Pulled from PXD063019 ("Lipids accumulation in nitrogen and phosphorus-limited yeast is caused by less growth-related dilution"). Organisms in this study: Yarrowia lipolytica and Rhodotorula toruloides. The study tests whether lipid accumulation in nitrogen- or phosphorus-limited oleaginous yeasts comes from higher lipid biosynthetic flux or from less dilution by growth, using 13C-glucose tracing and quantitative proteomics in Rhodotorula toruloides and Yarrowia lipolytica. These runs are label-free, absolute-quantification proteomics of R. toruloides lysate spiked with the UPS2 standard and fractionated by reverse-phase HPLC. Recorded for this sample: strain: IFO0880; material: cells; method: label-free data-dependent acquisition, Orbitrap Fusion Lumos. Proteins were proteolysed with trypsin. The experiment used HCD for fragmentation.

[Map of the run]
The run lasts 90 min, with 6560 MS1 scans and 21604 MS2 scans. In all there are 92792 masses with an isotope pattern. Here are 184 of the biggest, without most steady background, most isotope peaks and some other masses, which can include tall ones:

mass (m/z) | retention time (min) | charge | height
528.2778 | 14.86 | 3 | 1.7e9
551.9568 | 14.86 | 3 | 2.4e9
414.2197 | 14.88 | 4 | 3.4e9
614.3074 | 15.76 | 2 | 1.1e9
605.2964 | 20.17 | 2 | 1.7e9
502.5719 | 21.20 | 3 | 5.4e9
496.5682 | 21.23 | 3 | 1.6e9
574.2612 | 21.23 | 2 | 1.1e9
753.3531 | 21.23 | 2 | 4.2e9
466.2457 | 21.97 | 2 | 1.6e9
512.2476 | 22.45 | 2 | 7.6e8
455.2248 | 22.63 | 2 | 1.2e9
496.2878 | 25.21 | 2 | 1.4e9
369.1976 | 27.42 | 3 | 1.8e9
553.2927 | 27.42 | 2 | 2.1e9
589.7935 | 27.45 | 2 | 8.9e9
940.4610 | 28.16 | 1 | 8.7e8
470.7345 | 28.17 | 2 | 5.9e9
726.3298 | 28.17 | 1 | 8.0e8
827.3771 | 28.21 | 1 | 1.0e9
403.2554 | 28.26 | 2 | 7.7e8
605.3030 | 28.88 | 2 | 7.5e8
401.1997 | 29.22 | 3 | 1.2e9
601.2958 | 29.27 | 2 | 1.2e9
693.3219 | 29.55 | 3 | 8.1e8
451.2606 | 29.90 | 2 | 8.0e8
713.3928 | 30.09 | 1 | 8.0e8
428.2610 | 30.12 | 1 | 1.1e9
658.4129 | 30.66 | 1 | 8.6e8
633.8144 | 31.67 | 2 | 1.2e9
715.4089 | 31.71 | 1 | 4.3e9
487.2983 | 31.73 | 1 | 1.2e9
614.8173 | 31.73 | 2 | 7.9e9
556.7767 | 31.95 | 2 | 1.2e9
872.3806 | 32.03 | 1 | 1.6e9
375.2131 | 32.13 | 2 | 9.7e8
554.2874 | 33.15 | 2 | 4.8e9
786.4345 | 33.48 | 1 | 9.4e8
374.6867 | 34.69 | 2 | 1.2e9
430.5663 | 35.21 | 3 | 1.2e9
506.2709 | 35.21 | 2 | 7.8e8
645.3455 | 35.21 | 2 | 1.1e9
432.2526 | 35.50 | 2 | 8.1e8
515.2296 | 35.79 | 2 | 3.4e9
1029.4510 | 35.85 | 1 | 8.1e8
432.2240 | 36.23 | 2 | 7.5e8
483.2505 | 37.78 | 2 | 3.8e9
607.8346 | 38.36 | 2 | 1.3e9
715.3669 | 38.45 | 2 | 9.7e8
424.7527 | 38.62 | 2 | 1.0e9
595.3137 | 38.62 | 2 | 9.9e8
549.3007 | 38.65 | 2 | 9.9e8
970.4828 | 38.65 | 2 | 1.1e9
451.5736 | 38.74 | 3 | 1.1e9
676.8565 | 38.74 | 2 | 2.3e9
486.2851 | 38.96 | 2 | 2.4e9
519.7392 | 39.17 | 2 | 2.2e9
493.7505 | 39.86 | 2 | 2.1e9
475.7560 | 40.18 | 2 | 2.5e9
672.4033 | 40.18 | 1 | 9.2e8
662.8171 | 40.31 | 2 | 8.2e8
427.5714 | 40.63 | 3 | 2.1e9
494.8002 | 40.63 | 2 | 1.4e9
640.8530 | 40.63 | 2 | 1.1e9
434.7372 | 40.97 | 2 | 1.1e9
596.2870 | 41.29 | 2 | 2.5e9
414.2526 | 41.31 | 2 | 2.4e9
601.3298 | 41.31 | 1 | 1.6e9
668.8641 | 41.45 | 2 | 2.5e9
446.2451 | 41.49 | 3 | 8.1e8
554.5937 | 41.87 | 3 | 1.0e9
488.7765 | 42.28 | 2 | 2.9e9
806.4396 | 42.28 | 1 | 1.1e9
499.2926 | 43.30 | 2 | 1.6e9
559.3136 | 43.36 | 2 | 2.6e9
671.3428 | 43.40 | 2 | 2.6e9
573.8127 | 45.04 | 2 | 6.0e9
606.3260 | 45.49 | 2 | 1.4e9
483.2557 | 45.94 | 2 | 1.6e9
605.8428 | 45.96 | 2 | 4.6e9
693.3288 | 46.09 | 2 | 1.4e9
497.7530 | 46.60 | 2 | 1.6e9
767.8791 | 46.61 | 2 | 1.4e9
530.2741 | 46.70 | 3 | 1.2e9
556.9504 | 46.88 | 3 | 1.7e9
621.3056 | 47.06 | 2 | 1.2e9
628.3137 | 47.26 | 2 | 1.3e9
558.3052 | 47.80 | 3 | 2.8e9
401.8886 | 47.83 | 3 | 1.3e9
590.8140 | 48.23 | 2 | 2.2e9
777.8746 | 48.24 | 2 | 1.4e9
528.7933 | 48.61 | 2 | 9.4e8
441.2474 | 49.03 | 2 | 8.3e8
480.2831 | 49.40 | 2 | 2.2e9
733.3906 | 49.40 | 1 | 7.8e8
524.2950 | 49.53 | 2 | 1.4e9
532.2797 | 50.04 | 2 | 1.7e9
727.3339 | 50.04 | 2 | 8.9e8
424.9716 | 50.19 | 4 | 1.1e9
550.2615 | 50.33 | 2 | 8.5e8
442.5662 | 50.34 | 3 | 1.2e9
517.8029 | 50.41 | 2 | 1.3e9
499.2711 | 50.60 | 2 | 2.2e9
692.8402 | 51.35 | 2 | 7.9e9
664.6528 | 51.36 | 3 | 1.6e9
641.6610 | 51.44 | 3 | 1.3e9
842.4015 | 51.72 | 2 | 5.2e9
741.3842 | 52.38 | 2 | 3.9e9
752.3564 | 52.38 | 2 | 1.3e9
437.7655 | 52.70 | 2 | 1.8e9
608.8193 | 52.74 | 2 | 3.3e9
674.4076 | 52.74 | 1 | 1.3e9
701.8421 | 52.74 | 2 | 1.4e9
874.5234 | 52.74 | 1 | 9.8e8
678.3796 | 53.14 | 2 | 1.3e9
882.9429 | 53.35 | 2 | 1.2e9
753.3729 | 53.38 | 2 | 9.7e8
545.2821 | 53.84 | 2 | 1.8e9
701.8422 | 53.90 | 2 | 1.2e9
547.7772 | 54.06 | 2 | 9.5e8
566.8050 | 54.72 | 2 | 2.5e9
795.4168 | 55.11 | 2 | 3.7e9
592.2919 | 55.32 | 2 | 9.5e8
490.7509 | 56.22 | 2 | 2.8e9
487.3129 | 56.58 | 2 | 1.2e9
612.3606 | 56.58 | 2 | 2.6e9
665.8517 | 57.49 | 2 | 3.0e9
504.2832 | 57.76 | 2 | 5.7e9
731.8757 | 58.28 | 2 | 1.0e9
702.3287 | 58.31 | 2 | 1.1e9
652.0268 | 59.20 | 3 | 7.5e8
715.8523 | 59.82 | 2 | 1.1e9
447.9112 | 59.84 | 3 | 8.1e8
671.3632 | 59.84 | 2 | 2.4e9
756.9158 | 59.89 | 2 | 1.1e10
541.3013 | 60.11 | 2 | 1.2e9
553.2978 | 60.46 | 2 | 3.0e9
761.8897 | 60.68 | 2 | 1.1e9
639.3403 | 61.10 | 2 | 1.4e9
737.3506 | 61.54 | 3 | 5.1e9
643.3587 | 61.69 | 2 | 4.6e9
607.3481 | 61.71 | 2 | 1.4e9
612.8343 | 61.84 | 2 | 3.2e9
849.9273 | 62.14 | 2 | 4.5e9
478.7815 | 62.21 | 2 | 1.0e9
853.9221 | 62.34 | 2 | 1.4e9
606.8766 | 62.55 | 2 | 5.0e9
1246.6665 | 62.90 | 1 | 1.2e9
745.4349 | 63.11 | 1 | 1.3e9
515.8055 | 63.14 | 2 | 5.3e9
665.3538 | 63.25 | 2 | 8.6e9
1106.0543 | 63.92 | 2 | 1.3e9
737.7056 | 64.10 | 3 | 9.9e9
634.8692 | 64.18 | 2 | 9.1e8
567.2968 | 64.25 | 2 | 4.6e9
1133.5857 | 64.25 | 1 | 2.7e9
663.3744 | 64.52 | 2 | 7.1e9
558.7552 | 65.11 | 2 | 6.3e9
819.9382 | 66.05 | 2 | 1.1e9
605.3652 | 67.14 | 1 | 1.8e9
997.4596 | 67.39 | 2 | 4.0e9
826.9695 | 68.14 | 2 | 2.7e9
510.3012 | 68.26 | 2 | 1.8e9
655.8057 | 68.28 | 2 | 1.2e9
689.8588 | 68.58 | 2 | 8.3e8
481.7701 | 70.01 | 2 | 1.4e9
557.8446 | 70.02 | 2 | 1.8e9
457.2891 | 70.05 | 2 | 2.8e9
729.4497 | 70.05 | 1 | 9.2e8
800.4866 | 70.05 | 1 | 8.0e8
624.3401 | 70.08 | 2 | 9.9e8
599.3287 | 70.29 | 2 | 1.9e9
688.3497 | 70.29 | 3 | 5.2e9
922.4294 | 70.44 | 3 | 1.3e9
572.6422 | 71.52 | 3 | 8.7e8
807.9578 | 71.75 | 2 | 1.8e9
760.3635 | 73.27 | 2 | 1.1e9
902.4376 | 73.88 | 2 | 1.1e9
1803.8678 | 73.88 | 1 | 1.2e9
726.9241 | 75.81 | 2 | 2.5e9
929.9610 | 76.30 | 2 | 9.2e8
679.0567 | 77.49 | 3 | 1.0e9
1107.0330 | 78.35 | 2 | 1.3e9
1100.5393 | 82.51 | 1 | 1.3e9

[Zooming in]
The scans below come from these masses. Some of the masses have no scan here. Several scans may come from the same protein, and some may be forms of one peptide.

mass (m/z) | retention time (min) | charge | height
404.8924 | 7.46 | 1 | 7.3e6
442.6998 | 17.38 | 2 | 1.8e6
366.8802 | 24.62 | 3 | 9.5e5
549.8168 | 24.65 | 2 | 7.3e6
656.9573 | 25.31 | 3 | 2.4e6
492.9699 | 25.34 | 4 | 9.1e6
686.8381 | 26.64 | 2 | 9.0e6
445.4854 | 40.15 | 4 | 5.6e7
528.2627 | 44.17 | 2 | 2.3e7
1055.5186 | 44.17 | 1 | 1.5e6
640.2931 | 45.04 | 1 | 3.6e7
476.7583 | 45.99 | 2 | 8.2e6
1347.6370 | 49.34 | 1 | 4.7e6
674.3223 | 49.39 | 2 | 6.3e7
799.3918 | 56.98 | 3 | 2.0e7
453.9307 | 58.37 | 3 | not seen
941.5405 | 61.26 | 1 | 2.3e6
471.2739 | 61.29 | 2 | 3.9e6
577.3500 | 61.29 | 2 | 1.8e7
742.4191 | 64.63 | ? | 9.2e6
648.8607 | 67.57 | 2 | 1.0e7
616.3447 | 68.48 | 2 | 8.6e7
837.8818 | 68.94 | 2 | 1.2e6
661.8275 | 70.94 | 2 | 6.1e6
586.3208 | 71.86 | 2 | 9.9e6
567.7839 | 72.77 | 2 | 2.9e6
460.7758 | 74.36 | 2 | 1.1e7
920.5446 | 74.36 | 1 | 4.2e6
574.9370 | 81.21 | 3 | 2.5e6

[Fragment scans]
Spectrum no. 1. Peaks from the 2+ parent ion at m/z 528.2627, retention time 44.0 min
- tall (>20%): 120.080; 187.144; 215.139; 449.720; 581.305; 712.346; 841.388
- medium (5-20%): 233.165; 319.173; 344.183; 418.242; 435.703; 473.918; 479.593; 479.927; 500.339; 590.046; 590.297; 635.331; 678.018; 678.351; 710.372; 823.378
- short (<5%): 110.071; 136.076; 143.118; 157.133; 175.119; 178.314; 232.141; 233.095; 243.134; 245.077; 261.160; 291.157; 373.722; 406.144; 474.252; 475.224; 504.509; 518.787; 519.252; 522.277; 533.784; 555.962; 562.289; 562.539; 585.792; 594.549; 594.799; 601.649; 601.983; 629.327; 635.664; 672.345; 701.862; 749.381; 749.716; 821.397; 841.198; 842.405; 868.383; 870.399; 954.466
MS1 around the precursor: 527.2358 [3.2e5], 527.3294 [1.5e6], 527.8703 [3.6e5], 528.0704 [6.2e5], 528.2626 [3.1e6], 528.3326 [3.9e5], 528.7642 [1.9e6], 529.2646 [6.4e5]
Annotation:
175.119  y1
232.141  y2
319.173  y3
418.242  y4
581.305  y5
291.157  y5++
712.346  y6
841.388  y7
954.466  y8
215.139  b2
344.183  b3
475.224  b4
823.378  y7-H2O
187.144  a2
243.134  internal LE
136.076  Imm-Y
Peptide call: TLEMYVSGR [0.99]
From: isoleucine--tRNA ligase (FGENESH: predicted gene_7.413, A0A0K3CHQ3)

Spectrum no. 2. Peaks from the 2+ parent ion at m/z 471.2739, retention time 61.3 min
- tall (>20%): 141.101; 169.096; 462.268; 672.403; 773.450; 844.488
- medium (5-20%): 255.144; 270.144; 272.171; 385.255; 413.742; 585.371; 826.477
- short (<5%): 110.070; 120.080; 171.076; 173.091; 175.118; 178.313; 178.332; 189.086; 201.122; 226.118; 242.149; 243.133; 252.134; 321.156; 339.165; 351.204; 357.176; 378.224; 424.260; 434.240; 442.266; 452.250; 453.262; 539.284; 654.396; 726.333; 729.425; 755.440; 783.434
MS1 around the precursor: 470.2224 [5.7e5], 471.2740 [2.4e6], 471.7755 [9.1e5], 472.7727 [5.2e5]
Annotation:
175.118  y1
272.171  y2
385.255  y3
585.371  y5
672.403  y6
773.450  y7
844.488  y8
169.096  b2
270.144  b3
357.176  b4
255.144  y2-NH3
654.396  y6-H2O
755.440  y7-H2O
378.224  y7-H2O++
826.477  y8-H2O
413.742  y8-H2O++
252.134  b3-H2O
339.165  b4-H2O
452.250  b5-H2O
539.284  b6-H2O
141.101  a2
242.149  a3
462.268  prec-H2O++
171.076  internal TS-H2O
173.091  internal AT
189.086  internal TS
201.122  internal SL
Peptide call: PATSLSLPR [0.99]
From: RNA polymerase II subunit A C-terminal domain phosphatase (AAT19DRAFT_14250, A0A2T0AB46)

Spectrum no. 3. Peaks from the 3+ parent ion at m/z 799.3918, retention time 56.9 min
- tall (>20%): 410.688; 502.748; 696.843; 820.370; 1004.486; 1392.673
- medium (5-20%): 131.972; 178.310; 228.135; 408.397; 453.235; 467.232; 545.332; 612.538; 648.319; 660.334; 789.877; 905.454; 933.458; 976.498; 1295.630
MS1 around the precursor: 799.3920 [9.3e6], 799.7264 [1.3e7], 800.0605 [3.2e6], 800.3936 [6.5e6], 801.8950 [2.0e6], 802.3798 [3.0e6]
Annotation:
660.334  y7
1295.630  y12
648.319  y12++
1392.673  y13
696.843  y13++
820.370  b7
410.688  b7++
933.458  b8
467.232  b8++
1004.486  b9
502.748  b9++
905.454  a8
976.498  a9
Peptide call: [Acetyl]-SGNRPEHIAPPEVFYNAGEAAK [0.60]
From: BY PROTMAP: gi|472584435|gb|EMS22029.1| williams-Beuren syndrome critical region protein 22 [Rhodosporidium toruloides NP11] gi|647395226|emb|CDR36484.1| RHTO0S02e02806g1_1 [Rhodosporidium toruloides] (FGENESH: predicted gene_17.171, A0A0K3CRV5), if the peptide is right

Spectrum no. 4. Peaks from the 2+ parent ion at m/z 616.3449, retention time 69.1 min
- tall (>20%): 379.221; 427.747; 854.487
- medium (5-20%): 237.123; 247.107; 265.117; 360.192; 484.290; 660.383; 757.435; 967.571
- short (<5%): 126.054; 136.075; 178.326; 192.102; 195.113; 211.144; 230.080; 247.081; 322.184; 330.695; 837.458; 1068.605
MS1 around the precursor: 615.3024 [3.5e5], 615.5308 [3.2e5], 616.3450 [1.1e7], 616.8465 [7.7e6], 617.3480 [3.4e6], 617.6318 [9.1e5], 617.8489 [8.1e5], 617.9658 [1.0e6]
Annotation:
322.184  y2
660.383  y5
330.695  y5++
757.435  y6
379.221  y6++
854.487  y7
427.747  y7++
967.571  y8
484.290  y8++
265.117  b2
837.458  y7-NH3
247.107  b2-H2O
360.192  b3-H2O
237.123  a2
195.113  internal PP
211.144  internal IP
136.075  Imm-Y
Peptide call: YTIPPPQLFR [0.99]
From: BY PROTMAP: gi|647397974|emb|CDR41467.1| RHTO0S06e02124g1_1 [Rhodosporidium toruloides] (FGENESH: predicted gene_2.88, A0A0K3C870)

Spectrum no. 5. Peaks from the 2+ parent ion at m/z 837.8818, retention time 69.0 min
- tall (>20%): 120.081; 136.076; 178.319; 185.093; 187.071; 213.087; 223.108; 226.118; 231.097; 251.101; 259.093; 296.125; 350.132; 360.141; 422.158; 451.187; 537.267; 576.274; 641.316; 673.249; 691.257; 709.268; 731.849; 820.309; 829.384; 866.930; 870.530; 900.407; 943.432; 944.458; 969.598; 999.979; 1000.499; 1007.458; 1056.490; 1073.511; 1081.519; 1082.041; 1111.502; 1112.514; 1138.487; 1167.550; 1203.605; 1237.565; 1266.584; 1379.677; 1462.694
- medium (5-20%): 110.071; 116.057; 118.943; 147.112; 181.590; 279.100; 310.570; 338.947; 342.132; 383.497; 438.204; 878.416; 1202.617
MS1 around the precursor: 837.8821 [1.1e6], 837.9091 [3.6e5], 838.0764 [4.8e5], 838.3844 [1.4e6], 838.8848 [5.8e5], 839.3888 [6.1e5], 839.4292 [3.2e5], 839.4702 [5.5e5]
Annotation:
296.125  y2
878.416  y7
1007.458  y8
1138.487  y9
1237.565  y10
1462.694  y12
731.849  y12++
213.087  b2
438.204  b4
537.267  b5
279.100  y2-NH3
185.093  a2
110.071  Imm-H
120.081  Imm-F
136.076  Imm-Y
Peptide call: DPPQVMEFNHAINY [0.90]
From: BY PROTMAP: gi|472588572|gb|EMS26044.1| paired amphipathic helix protein Sin3a [Rhodosporidium toruloides NP11] gi|647396361|emb|CDR38474.1| RHTO0S03e09912g1_1 [Rhodosporidium toruloides] (FGENESH: predicted gene_1.462, A0A0K3CBT2)

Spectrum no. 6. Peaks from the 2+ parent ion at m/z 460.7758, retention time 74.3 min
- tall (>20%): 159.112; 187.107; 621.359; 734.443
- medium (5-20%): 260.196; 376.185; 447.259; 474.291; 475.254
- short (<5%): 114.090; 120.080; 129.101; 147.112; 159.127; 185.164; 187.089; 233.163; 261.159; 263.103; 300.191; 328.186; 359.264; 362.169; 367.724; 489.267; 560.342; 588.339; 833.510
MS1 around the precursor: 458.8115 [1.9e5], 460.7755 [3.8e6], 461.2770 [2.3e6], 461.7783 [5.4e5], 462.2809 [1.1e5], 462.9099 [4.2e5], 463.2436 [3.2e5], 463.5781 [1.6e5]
Annotation:
147.112  y1
260.196  y2
359.264  y3
474.291  y4
621.359  y5
734.443  y6
367.724  y6++
833.510  y7
187.107  b2
300.191  b3
447.259  b4
129.101  y1-H2O
159.112  a2
233.163  internal LF-CO
261.159  internal LF
263.103  internal FD
328.186  internal DVL
362.169  internal FDV
376.185  internal LFD
475.254  internal VLFD
120.080  Imm-F
Peptide call: SVLFDVLK [0.99]
From: BY PROTMAP: gi|472588572|gb|EMS26044.1| paired amphipathic helix protein Sin3a [Rhodosporidium toruloides NP11] gi|647396361|emb|CDR38474.1| RHTO0S03e09912g1_1 [Rhodosporidium toruloides] (FGENESH: predicted gene_1.462, A0A0K3CBT2)

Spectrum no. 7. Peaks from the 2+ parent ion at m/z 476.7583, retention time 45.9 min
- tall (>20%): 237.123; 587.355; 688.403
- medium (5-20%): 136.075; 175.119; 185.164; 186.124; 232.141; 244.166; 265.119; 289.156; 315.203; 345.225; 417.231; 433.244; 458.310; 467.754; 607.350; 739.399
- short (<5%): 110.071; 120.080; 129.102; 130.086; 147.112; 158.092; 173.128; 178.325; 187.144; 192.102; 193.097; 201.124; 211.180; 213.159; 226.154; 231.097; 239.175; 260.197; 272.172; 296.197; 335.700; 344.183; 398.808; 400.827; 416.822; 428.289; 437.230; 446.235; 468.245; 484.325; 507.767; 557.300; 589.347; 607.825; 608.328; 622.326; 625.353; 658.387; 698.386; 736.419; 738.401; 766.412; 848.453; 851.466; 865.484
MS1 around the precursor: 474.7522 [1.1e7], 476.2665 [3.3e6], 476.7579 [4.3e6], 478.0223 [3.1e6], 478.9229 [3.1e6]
Annotation:
175.119  y1
232.141  y2
345.225  y3
458.310  y4
587.355  y5
688.403  y6
851.466  y7
265.119  b2
158.092  y1-NH3
335.700  y6-H2O++
417.231  y7-H2O++
237.123  a2
467.754  prec-H2O++
468.245  prec-NH3++
231.097  internal TE
344.183  internal TEL
136.075  Imm-Y
Peptide call: TYTELLGR [0.99]
From: BY PROTMAP: gi|647397974|emb|CDR41467.1| RHTO0S06e02124g1_1 [Rhodosporidium toruloides] (FGENESH: predicted gene_2.88, A0A0K3C870)

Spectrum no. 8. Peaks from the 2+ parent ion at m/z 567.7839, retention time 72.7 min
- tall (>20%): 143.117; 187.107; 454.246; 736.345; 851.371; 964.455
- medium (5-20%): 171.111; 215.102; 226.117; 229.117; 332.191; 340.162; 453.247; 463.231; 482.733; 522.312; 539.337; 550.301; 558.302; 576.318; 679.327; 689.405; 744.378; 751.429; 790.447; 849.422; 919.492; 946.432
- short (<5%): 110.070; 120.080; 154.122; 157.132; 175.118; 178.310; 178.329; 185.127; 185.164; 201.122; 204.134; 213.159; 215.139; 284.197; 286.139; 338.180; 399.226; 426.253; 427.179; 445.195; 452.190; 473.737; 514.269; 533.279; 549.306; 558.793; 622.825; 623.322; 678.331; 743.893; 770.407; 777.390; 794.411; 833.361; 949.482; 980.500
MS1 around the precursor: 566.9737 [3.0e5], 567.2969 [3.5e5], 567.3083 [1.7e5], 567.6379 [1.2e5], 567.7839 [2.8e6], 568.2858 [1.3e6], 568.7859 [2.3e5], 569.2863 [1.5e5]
Annotation:
175.118  y1
338.180  y2
679.327  y4
340.162  y4++
736.345  y5
851.371  y6
964.455  y7
482.733  y7++
171.111  b2
284.197  b3
399.226  b4
833.361  y6-H2O
946.432  y7-H2O
143.117  a2
201.122  internal ID-CO
229.117  internal ID
286.139  internal IDG
Peptide call: GLIDGLC[Nethylmaleimide]YR [0.99]
From: BY PROTMAP: gi|472584118|gb|EMS21724.1| protease IV [Rhodosporidium toruloides NP11] gi|647394558|emb|CDR35789.1| RHTO0S01e07140g1_1 [Rhodosporidium toruloides] (FGENESH: predicted gene_10.47, A0A0K3CI81)

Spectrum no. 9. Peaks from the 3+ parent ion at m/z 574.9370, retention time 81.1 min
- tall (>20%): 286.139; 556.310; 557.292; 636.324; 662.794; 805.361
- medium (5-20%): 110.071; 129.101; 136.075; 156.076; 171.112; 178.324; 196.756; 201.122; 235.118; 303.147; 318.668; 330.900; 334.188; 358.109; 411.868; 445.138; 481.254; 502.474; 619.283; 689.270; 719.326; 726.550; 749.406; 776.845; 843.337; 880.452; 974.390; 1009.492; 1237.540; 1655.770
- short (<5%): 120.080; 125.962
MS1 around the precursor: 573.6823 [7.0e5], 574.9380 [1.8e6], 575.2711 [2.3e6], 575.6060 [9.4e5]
Annotation:
156.076  y1
303.147  y2
636.324  y5
318.668  y5++
749.406  y6
880.452  y7
1009.492  y8
1237.540  y9
619.283  y9++
662.794  y10++
719.326  y11++
776.845  y12++
805.361  y13++
171.112  b2
286.139  b3
974.390  b8
201.122  internal LS
235.118  internal PH
334.188  internal PHV
445.138  internal SC[Nethylmaleimide]E
481.254  internal PHVF
110.071  Imm-H
120.080  Imm-F
Peptide call: IGDLSC[Nethylmaleimide]EMIPHVFH [0.99]
From: Imidazoleglycerol-phosphate dehydratase (FGENESH: predicted gene_1.299, A0A0K3C6F9)

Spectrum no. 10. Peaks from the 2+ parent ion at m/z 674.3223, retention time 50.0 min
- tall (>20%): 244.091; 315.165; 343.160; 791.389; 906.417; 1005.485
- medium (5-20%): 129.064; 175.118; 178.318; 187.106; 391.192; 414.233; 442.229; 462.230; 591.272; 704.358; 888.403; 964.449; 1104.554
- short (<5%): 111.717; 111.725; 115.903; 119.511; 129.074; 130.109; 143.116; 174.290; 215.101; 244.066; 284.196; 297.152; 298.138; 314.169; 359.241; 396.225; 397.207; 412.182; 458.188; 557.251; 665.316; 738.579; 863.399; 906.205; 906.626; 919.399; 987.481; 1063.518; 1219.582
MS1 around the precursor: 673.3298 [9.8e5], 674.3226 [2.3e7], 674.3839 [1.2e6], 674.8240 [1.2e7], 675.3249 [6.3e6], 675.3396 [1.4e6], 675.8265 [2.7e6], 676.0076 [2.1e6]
Annotation:
175.118  y1
391.192  y3
462.230  y4
591.272  y5
704.358  y6
791.389  y7
906.417  y8
1005.485  y9
1104.554  y10
1219.582  y11
129.064  b2
244.091  b3
343.160  b4
442.229  b5
557.251  b6
888.403  y8-H2O
987.481  y9-H2O
315.165  a4
414.233  a5
665.316  prec-H2O++
187.106  internal DV-CO
215.101  internal DV
314.169  internal DVV
Peptide call: GADVVDSLEASER [0.99]
From: BY PROTMAP: gi|472588248|gb|EMS25720.1| iron permease FTR1 [Rhodosporidium toruloides NP11] (FGENESH: predicted gene_8.134, A0A0K3CHJ9)

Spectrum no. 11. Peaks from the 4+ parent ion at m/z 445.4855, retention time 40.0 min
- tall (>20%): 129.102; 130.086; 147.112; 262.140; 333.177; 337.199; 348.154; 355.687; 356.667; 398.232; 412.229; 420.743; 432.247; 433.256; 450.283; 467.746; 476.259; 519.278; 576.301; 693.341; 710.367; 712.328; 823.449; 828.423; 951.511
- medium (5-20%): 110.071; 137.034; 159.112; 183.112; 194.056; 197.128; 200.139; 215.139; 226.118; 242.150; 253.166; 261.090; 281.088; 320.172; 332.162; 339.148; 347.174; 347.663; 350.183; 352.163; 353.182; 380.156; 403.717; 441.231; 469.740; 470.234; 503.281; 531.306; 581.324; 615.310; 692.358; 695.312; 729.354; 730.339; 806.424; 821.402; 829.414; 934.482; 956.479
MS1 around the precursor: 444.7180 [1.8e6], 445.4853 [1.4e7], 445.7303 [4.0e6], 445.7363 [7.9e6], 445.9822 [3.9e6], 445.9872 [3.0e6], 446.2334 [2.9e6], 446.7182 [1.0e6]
Annotation: nothing assigned
Peptide call: none found

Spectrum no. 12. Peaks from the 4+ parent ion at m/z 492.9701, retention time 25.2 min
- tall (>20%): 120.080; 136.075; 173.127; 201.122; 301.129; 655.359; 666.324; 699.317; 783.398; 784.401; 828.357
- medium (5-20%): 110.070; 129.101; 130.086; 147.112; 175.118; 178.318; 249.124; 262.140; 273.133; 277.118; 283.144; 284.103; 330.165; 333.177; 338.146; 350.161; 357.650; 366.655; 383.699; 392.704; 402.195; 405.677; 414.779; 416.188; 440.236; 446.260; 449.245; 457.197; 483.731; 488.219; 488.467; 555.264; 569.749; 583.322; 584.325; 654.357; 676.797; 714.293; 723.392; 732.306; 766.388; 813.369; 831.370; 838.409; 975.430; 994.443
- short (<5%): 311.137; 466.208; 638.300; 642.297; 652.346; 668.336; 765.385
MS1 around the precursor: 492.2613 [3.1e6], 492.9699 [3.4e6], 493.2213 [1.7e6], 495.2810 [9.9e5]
Annotation:
175.118  y1
440.236  y3
555.264  y4
642.297  y5
699.317  y6
350.161  y6++
828.357  y7
975.430  y8
488.219  y8++
569.749  y9++
676.797  y11++
338.146  b3
732.306  b7
366.655  b7++
831.370  b8
416.188  b8++
994.443  b9
405.677  y7-H2O++
457.197  b4-H2O
714.293  b7-H2O
357.650  b7-H2O++
813.369  b8-H2O
488.467  prec-H2O++++
110.070  Imm-H
120.080  Imm-F
136.075  Imm-Y
Peptide call: EHAHAADVYFEGSDQHR [0.99]
From: isoleucine--tRNA ligase (FGENESH: predicted gene_7.413, A0A0K3CHQ3)

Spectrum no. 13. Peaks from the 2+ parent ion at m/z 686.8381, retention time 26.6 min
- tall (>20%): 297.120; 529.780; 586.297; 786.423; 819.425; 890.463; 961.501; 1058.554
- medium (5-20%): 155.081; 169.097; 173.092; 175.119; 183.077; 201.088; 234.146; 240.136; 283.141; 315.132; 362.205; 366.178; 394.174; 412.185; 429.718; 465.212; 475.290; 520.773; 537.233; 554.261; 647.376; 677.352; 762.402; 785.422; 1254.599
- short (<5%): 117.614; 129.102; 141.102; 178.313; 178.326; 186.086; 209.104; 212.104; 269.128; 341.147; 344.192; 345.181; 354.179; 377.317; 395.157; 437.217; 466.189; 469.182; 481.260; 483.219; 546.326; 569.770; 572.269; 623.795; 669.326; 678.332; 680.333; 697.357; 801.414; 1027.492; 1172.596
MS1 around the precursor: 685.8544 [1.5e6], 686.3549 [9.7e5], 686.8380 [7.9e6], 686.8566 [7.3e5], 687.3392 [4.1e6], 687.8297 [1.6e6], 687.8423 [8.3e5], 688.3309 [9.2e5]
Annotation:
234.146  y2
362.205  y3
475.290  y4
546.326  y5
647.376  y6
762.402  y7
819.425  y8
890.463  y9
961.501  y10
1058.554  y11
529.780  y11++
1172.596  y12
201.088  b2
315.132  b3
412.185  b4
483.219  b5
554.261  b6
129.102  y1-H2O
344.192  y3-H2O
345.181  y3-NH3
801.414  y8-H2O
437.217  y9-NH3++
520.773  y11-H2O++
183.077  b2-H2O
297.120  b3-H2O
394.174  b4-H2O
395.157  b4-NH3
465.212  b5-H2O
537.233  b6-NH3
173.092  a2
678.332  prec-NH3++
141.102  internal PA-CO
169.097  internal PA
212.104  internal NP
240.136  internal PAA
283.141  internal ANP
354.179  internal ANPA
Peptide call: EANPAAGDTALQSK [0.99]
From: ubiquitinyl hydrolase 1 (FGENESH: predicted gene_2.633, A0A0K3C9Q1)

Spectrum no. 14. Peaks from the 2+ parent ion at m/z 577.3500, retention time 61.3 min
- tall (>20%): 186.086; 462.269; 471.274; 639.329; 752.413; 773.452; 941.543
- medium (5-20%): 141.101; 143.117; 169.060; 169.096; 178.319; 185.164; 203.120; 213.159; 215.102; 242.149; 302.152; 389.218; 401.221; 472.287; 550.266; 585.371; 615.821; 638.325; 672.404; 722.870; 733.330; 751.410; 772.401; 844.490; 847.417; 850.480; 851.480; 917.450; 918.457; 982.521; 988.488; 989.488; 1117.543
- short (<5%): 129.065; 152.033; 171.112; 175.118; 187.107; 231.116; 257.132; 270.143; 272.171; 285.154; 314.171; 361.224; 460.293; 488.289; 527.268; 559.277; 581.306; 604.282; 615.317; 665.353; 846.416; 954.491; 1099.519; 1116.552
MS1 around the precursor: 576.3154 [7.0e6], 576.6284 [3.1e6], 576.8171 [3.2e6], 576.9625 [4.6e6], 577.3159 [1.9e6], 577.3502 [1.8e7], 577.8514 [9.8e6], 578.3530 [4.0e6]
Compared with scan 2, the neutral mass is about 212.15 Da heavier. The two peak together, so the shorter may have broken off the longer in the ion source. Shared peaks include that scan's y1, y2, y5, y6, y7 and y8.
Annotation:
175.118  y1
272.171  y2
472.287  y4
585.371  y5
672.404  y6
773.452  y7
844.490  y8
941.543  y9
471.274  y9++
213.159  b2
462.269  y9-H2O++
185.164  a2
141.101  internal PA-CO
169.096  internal PA
270.143  internal PAT
Peptide call: VLPATSLSLPR [0.99]
From: RNA polymerase II subunit A C-terminal domain phosphatase (AAT19DRAFT_14250, A0A2T0AB46)
Further peaks fit a co-eluting peptide: GIMVLGSGVYR/2 at m/z 576.32, with b2 171.112, b3 302.152, b4 401.221, y5 581.306, y6 638.325, y7 751.410, y8 850.480

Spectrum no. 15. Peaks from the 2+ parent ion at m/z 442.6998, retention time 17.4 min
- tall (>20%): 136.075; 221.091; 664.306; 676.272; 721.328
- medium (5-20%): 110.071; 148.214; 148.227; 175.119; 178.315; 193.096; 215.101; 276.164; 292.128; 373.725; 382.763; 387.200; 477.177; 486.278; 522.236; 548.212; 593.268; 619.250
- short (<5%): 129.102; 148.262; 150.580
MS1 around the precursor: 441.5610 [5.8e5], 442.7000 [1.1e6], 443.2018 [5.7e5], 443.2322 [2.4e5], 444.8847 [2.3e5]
Annotation:
175.119  y1
522.236  y4
593.268  y5
721.328  y6
292.128  b2
136.075  Imm-Y
Peptide call: YQAEM[Oxidation]AR [0.75]
From: Ribosomal RNA-processing protein 7 C-terminal domain-containing protein (FGENESH: predicted gene_17.140, A0A0K3CVS7), if the peptide is right

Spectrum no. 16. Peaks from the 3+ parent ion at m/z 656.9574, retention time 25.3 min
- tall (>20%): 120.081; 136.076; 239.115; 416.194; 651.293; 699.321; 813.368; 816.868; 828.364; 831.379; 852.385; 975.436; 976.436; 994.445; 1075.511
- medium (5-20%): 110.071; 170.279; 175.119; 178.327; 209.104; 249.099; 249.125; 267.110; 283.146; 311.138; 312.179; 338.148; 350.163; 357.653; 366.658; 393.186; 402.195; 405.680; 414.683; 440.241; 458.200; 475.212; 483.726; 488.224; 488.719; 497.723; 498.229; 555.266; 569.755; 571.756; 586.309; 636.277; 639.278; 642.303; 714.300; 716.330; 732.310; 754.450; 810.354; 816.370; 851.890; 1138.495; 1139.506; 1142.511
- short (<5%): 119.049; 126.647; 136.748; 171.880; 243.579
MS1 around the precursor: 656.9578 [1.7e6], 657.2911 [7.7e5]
Same neutral mass as scan 12, at another charge and at about the same time. Shared peaks include scan 12's y4, y5, y6, y6++, y7, y8, y8++ and y9++.
Annotation:
175.119  y1
312.179  y2
440.241  y3
555.266  y4
642.303  y5
699.321  y6
350.163  y6++
828.364  y7
414.683  y7++
975.436  y8
488.224  y8++
1138.495  y9
569.755  y9++
816.370  y14++
851.890  y15++
267.110  b2
338.148  b3
475.212  b4
732.310  b7
366.658  b7++
831.379  b8
416.194  b8++
994.445  b9
497.723  b9++
810.354  y7-H2O
405.680  y7-H2O++
249.099  b2-H2O
714.300  b7-H2O
357.653  b7-H2O++
813.368  b8-H2O
976.436  b9-H2O
488.719  b9-H2O++
239.115  a2
651.293  prec-NH3+++
209.104  internal HA
283.146  internal YF-CO
311.138  internal YF
110.071  Imm-H
120.081  Imm-F
136.076  Imm-Y
Peptide call: EHAHAADVYFEGSDQHR [0.99]
From: isoleucine--tRNA ligase (FGENESH: predicted gene_7.413, A0A0K3CHQ3)

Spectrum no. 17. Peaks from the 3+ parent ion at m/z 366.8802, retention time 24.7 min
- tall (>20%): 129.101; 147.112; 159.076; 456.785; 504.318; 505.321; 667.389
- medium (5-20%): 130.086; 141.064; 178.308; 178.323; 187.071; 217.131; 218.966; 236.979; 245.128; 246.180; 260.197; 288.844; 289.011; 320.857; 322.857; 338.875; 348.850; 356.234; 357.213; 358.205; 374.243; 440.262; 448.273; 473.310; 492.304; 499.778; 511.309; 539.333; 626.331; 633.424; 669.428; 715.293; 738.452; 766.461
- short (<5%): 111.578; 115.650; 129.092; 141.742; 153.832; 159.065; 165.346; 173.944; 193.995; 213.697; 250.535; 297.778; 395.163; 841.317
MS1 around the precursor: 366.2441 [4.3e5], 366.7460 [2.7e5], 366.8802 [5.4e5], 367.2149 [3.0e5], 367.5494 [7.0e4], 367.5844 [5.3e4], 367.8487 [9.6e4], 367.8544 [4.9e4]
Annotation:
147.112  y1
246.180  y2
374.243  y3
473.310  y4
669.428  y6
456.785  y8++
492.304  y9++
187.071  b2
626.331  b6
129.101  y1-H2O
130.086  y1-NH3
357.213  y3-NH3
448.273  y8-NH3++
159.076  a2
440.262  internal SRPV
Peptide call: DASRPVVQVK [0.99]
From: RNA polymerase II subunit A C-terminal domain phosphatase (AAT19DRAFT_14250, A0A2T0AB46)

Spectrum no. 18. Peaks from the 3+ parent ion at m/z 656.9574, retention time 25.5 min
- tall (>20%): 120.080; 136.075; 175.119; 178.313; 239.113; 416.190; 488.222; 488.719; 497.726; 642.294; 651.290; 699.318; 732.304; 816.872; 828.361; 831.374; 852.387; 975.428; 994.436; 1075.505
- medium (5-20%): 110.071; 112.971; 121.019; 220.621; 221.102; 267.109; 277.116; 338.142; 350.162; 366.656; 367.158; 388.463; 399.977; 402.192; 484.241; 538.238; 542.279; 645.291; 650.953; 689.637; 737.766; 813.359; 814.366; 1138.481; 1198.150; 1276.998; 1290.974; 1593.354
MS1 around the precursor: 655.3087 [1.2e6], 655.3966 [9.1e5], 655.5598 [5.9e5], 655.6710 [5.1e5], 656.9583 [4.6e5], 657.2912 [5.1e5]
The same precursor as scan 16 and at about the same time. The peaks in common include that scan's y1, y5, y6, y6++, y7, y8, y8++ and y9.
Annotation:
175.119  y1
220.621  y3++
642.294  y5
699.318  y6
350.162  y6++
828.361  y7
975.428  y8
488.222  y8++
1138.481  y9
267.109  b2
338.142  b3
732.304  b7
366.656  b7++
831.374  b8
416.190  b8++
994.436  b9
497.726  b9++
538.238  y4-NH3
813.359  b8-H2O
488.719  b9-H2O++
239.113  a2
650.953  prec-H2O+++
277.116  internal FE
110.071  Imm-H
120.080  Imm-F
136.075  Imm-Y
Peptide call: EHAHAADVYFEGSDQHR [0.99]
From: isoleucine--tRNA ligase (FGENESH: predicted gene_7.413, A0A0K3CHQ3)

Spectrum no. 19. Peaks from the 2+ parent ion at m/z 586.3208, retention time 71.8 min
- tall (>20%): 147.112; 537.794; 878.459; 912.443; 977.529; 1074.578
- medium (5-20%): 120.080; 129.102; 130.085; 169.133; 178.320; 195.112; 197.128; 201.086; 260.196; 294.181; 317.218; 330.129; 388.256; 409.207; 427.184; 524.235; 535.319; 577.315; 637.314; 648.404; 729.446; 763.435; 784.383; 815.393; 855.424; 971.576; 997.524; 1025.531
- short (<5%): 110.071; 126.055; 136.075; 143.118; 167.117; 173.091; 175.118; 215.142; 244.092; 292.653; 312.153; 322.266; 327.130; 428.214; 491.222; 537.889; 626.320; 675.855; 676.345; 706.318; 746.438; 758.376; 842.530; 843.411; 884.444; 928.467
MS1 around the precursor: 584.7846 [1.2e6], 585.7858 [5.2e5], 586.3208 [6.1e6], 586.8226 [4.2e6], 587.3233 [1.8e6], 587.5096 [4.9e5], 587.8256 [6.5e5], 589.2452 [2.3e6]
Annotation:
147.112  y1
260.196  y2
317.218  y3
388.256  y4
535.319  y5
648.404  y6
763.435  y7
878.459  y8
977.529  y9
1074.578  y10
537.794  y10++
195.112  b2
294.181  b3
409.207  b4
524.235  b5
637.314  b6
784.383  b7
855.424  b8
912.443  b9
1025.531  b10
129.102  y1-H2O
130.085  y1-NH3
167.117  a2
884.444  a9
577.315  prec-H2O++
169.133  internal PV-CO
197.128  internal PV
312.153  internal PVD
330.129  internal VDD
427.184  internal PVDD
120.080  Imm-F
Peptide call: PPVDDIFAGIK [0.99]
From: BY PROTMAP: gi|647397974|emb|CDR41467.1| RHTO0S06e02124g1_1 [Rhodosporidium toruloides] (FGENESH: predicted gene_2.88, A0A0K3C870)

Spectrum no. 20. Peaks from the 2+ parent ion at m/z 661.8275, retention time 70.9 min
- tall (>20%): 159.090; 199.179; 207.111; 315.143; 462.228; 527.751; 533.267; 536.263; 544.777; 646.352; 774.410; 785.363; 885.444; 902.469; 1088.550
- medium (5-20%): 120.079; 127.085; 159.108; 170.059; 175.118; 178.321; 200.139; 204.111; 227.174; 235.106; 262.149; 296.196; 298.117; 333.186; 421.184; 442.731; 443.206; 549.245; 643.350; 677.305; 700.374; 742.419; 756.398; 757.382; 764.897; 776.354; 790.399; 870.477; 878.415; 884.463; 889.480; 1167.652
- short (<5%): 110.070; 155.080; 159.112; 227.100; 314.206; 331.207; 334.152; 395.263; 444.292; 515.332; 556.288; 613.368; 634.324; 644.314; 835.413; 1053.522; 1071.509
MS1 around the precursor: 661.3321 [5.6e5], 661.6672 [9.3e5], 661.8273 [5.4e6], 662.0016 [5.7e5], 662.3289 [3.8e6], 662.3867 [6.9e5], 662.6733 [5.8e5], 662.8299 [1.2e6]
Annotation:
175.118  y1
262.149  y2
333.186  y3
462.228  y4
533.267  y5
646.352  y6
774.410  y7
902.469  y8
1088.550  y9
544.777  y9++
235.106  b2
421.184  b3
549.245  b4
677.305  b5
790.399  b6
756.398  y7-H2O
757.382  y7-NH3
884.463  y8-H2O
885.444  y8-NH3
442.731  y8-H2O++
1071.509  y9-NH3
536.263  y9-NH3++
207.111  a2
315.143  internal WQ
334.152  internal FW
443.206  internal WQQ
556.288  internal WQQL
120.079  Imm-F
159.090  Imm-W
Peptide call: SFWQQLAEASR [0.99]
From: BY PROTMAP: gi|472584118|gb|EMS21724.1| protease IV [Rhodosporidium toruloides NP11] gi|647394558|emb|CDR35789.1| RHTO0S01e07140g1_1 [Rhodosporidium toruloides] (FGENESH: predicted gene_10.47, A0A0K3CI81)

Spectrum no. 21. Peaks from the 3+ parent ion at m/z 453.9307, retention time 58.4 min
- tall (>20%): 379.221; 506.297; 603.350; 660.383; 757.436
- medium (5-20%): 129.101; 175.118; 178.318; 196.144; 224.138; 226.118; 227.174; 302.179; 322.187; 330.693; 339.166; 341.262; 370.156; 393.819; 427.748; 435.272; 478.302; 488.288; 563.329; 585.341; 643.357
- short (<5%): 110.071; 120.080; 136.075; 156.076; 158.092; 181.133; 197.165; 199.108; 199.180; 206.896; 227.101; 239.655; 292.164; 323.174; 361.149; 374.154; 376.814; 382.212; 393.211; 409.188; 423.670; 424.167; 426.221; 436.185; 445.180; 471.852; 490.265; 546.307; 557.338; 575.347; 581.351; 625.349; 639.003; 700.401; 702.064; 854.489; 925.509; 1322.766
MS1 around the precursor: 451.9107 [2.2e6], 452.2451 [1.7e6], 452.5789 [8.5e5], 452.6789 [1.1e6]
Compared with scan 4, this peptide measures about 128.10 Da heavier. Shared peaks include scan 4's y2, y5, y5++, y6, y6++, y7 and y7++. Shifted by that mass: scan 4's b2 to 393.211 (b3 here).
Annotation:
175.118  y1
322.187  y2
435.272  y3
563.329  y4
660.383  y5
330.693  y5++
757.436  y6
379.221  y6++
854.489  y7
427.748  y7++
292.164  b2
393.211  b3
506.297  b4
603.350  b5
302.179  b5++
700.401  b6
925.509  b8
158.092  y1-NH3
546.307  y4-NH3
643.357  y5-NH3
488.288  b4-H2O
585.341  b5-H2O
478.302  a4
226.118  internal PQ
120.080  Imm-F
136.075  Imm-Y
Peptide call: KYTIPPPQLFR [0.99]
From: BY PROTMAP: gi|647397974|emb|CDR41467.1| RHTO0S06e02124g1_1 [Rhodosporidium toruloides] (FGENESH: predicted gene_2.88, A0A0K3C870)

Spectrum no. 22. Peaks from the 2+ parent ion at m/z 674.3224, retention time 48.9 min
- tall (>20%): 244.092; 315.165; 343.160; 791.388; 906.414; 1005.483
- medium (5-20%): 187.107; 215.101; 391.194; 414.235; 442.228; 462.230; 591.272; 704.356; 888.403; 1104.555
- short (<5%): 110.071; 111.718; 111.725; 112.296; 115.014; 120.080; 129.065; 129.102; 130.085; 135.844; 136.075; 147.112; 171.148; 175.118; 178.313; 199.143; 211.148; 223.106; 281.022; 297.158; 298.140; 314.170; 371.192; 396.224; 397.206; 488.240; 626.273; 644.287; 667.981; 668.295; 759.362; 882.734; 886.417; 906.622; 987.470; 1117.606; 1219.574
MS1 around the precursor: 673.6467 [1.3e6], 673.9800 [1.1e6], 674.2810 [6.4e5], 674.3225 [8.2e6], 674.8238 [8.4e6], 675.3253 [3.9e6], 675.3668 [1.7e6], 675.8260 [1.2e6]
Same precursor as scan 10. Recurring here: scan 10's y4, y5, y6, y7, y8, y9, y10 and y11.
Annotation:
175.118  y1
391.194  y3
462.230  y4
591.272  y5
704.356  y6
791.388  y7
906.414  y8
1005.483  y9
1104.555  y10
1219.574  y11
129.065  b2
244.092  b3
343.160  b4
442.228  b5
644.287  b7
886.417  b9
888.403  y8-H2O
987.470  y9-H2O
626.273  b7-H2O
315.165  a4
414.235  a5
171.148  internal VV-CO
187.107  internal DV-CO
199.143  internal VV
215.101  internal DV
314.170  internal DVV
Peptide call: GADVVDSLEASER [0.99]
From: BY PROTMAP: gi|472588248|gb|EMS25720.1| iron permease FTR1 [Rhodosporidium toruloides NP11] (FGENESH: predicted gene_8.134, A0A0K3CHJ9)

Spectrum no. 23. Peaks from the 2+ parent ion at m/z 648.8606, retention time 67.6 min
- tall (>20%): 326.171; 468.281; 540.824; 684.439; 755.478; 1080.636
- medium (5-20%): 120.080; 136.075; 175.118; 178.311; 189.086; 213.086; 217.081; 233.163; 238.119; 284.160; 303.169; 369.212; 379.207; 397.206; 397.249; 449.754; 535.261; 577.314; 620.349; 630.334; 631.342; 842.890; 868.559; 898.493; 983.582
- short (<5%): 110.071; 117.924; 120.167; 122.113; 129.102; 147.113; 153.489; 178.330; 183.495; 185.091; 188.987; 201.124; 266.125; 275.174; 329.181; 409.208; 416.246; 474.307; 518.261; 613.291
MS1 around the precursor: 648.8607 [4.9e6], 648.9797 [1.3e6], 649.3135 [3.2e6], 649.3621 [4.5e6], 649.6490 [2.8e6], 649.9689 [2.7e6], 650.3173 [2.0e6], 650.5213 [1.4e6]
Annotation:
175.118  y1
474.307  y4
684.439  y6
755.478  y7
868.559  y8
983.582  y9
1080.636  y10
540.824  y10++
217.081  b2
613.291  b6
189.086  a2
185.091  internal PD-CO
201.124  internal IS
213.086  internal PD
326.171  internal PDL
369.212  internal APIS
397.206  internal PDLA
Peptide call: SEPDLAPISVIR [0.99]
From: Exocyst complex component Sec10-domain containing protein (AAT19DRAFT_13923, A0A2T0AA71)

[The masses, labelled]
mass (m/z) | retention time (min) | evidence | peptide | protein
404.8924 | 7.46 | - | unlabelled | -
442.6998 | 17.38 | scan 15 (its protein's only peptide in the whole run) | YQAEM[Oxidation]AR (uncertain) | Ribosomal RNA-processing protein 7 C-terminal domain-containing protein (A0A0K3CVS7), if the peptide is right (rests on one peptide)
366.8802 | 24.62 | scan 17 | DASRPVVQVK | RNA polymerase II subunit A C-terminal domain phosphatase (A0A2T0AB46)
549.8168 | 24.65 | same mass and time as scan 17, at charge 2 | DASRPVVQVK | RNA polymerase II subunit A C-terminal domain phosphatase (A0A2T0AB46)
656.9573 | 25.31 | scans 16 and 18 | EHAHAADVYFEGSDQHR | isoleucine--tRNA ligase (A0A0K3CHQ3)
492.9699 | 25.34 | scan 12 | EHAHAADVYFEGSDQHR | isoleucine--tRNA ligase (A0A0K3CHQ3)
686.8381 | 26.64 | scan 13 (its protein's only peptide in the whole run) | EANPAAGDTALQSK | ubiquitinyl hydrolase 1 (A0A0K3C9Q1) (rests on one peptide)
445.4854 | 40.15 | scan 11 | unlabelled | -
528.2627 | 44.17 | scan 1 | TLEMYVSGR | isoleucine--tRNA ligase (A0A0K3CHQ3)
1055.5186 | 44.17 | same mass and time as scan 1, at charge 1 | TLEMYVSGR | isoleucine--tRNA ligase (A0A0K3CHQ3)
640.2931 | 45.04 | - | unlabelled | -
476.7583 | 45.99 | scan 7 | TYTELLGR | BY PROTMAP: gi|647397974|emb|CDR41467.1| RHTO0S06e02124g1_1 [Rhodosporidium toruloides] (A0A0K3C870)
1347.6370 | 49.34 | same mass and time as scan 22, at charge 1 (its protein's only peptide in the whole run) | GADVVDSLEASER | BY PROTMAP: gi|472588248|gb|EMS25720.1| iron permease FTR1 [Rhodosporidium toruloides NP11] (A0A0K3CHJ9) (rests on one peptide)
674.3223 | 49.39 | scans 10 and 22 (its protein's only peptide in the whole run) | GADVVDSLEASER | BY PROTMAP: gi|472588248|gb|EMS25720.1| iron permease FTR1 [Rhodosporidium toruloides NP11] (A0A0K3CHJ9) (rests on one peptide)
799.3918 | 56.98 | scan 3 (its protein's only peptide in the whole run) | [Acetyl]-SGNRPEHIAPPEVFYNAGEAAK (uncertain) | BY PROTMAP: gi|472584435|gb|EMS22029.1| williams-Beuren syndrome critical region protein 22 [Rhodosporidium toruloides NP11] gi|647395226|emb|CDR36484.1| RHTO0S02e02806g1_1 [Rhodosporidium toruloides] (A0A0K3CRV5), if the peptide is right (rests on one peptide)
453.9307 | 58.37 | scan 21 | KYTIPPPQLFR | BY PROTMAP: gi|647397974|emb|CDR41467.1| RHTO0S06e02124g1_1 [Rhodosporidium toruloides] (A0A0K3C870)
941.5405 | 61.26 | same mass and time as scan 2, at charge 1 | PATSLSLPR | RNA polymerase II subunit A C-terminal domain phosphatase (A0A2T0AB46)
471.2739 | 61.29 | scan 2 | PATSLSLPR | RNA polymerase II subunit A C-terminal domain phosphatase (A0A2T0AB46)
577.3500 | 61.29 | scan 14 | VLPATSLSLPR | RNA polymerase II subunit A C-terminal domain phosphatase (A0A2T0AB46)
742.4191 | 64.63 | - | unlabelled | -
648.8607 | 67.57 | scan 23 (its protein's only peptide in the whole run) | SEPDLAPISVIR | Exocyst complex component Sec10-domain containing protein (A0A2T0AA71) (rests on one peptide)
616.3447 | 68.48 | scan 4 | YTIPPPQLFR | BY PROTMAP: gi|647397974|emb|CDR41467.1| RHTO0S06e02124g1_1 [Rhodosporidium toruloides] (A0A0K3C870)
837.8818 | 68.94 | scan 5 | DPPQVMEFNHAINY | BY PROTMAP: gi|472588572|gb|EMS26044.1| paired amphipathic helix protein Sin3a [Rhodosporidium toruloides NP11] gi|647396361|emb|CDR38474.1| RHTO0S03e09912g1_1 [Rhodosporidium toruloides] (A0A0K3CBT2)
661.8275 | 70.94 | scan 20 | SFWQQLAEASR | BY PROTMAP: gi|472584118|gb|EMS21724.1| protease IV [Rhodosporidium toruloides NP11] gi|647394558|emb|CDR35789.1| RHTO0S01e07140g1_1 [Rhodosporidium toruloides] (A0A0K3CI81)
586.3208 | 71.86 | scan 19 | PPVDDIFAGIK | BY PROTMAP: gi|647397974|emb|CDR41467.1| RHTO0S06e02124g1_1 [Rhodosporidium toruloides] (A0A0K3C870)
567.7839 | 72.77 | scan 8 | GLIDGLC[Nethylmaleimide]YR | BY PROTMAP: gi|472584118|gb|EMS21724.1| protease IV [Rhodosporidium toruloides NP11] gi|647394558|emb|CDR35789.1| RHTO0S01e07140g1_1 [Rhodosporidium toruloides] (A0A0K3CI81)
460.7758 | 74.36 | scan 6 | SVLFDVLK | BY PROTMAP: gi|472588572|gb|EMS26044.1| paired amphipathic helix protein Sin3a [Rhodosporidium toruloides NP11] gi|647396361|emb|CDR38474.1| RHTO0S03e09912g1_1 [Rhodosporidium toruloides] (A0A0K3CBT2)
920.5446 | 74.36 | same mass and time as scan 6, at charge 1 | SVLFDVLK | BY PROTMAP: gi|472588572|gb|EMS26044.1| paired amphipathic helix protein Sin3a [Rhodosporidium toruloides NP11] gi|647396361|emb|CDR38474.1| RHTO0S03e09912g1_1 [Rhodosporidium toruloides] (A0A0K3CBT2)
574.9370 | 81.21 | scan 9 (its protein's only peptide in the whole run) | IGDLSC[Nethylmaleimide]EMIPHVFH | Imidazoleglycerol-phosphate dehydratase (A0A0K3C6F9) (rests on one peptide)

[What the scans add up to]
- Scans 1, 12, 16 and 18: 2 peptides of isoleucine--tRNA ligase (FGENESH: predicted gene_7.413, A0A0K3CHQ3). These scans cover residues 530-538 and 650-666 of its 1081 residues.
- Scans 2, 14 and 17: 3 peptides of RNA polymerase II subunit A C-terminal domain phosphatase (AAT19DRAFT_14250, A0A2T0AB46). These scans cover residues 2-12 and 81-90 of its 887 residues.
- Scans 4, 7, 19 and 21: 4 peptides of BY PROTMAP: gi|647397974|emb|CDR41467.1| RHTO0S06e02124g1_1 [Rhodosporidium toruloides] (FGENESH: predicted gene_2.88, A0A0K3C870). These scans cover residues 6-16, 217-224 and 244-254 of its 374 residues.
- Scans 5 and 6: 2 peptides of BY PROTMAP: gi|472588572|gb|EMS26044.1| paired amphipathic helix protein Sin3a [Rhodosporidium toruloides NP11] gi|647396361|emb|CDR38474.1| RHTO0S03e09912g1_1 [Rhodosporidium toruloides] (FGENESH: predicted gene_1.462, A0A0K3CBT2). These scans cover residues 359-372 and 947-954 of its 1487 residues.
- Scans 8 and 20: 2 peptides of BY PROTMAP: gi|472584118|gb|EMS21724.1| protease IV [Rhodosporidium toruloides NP11] gi|647394558|emb|CDR35789.1| RHTO0S01e07140g1_1 [Rhodosporidium toruloides] (FGENESH: predicted gene_10.47, A0A0K3CI81). These scans cover residues 322-330 and 836-846 of its 928 residues.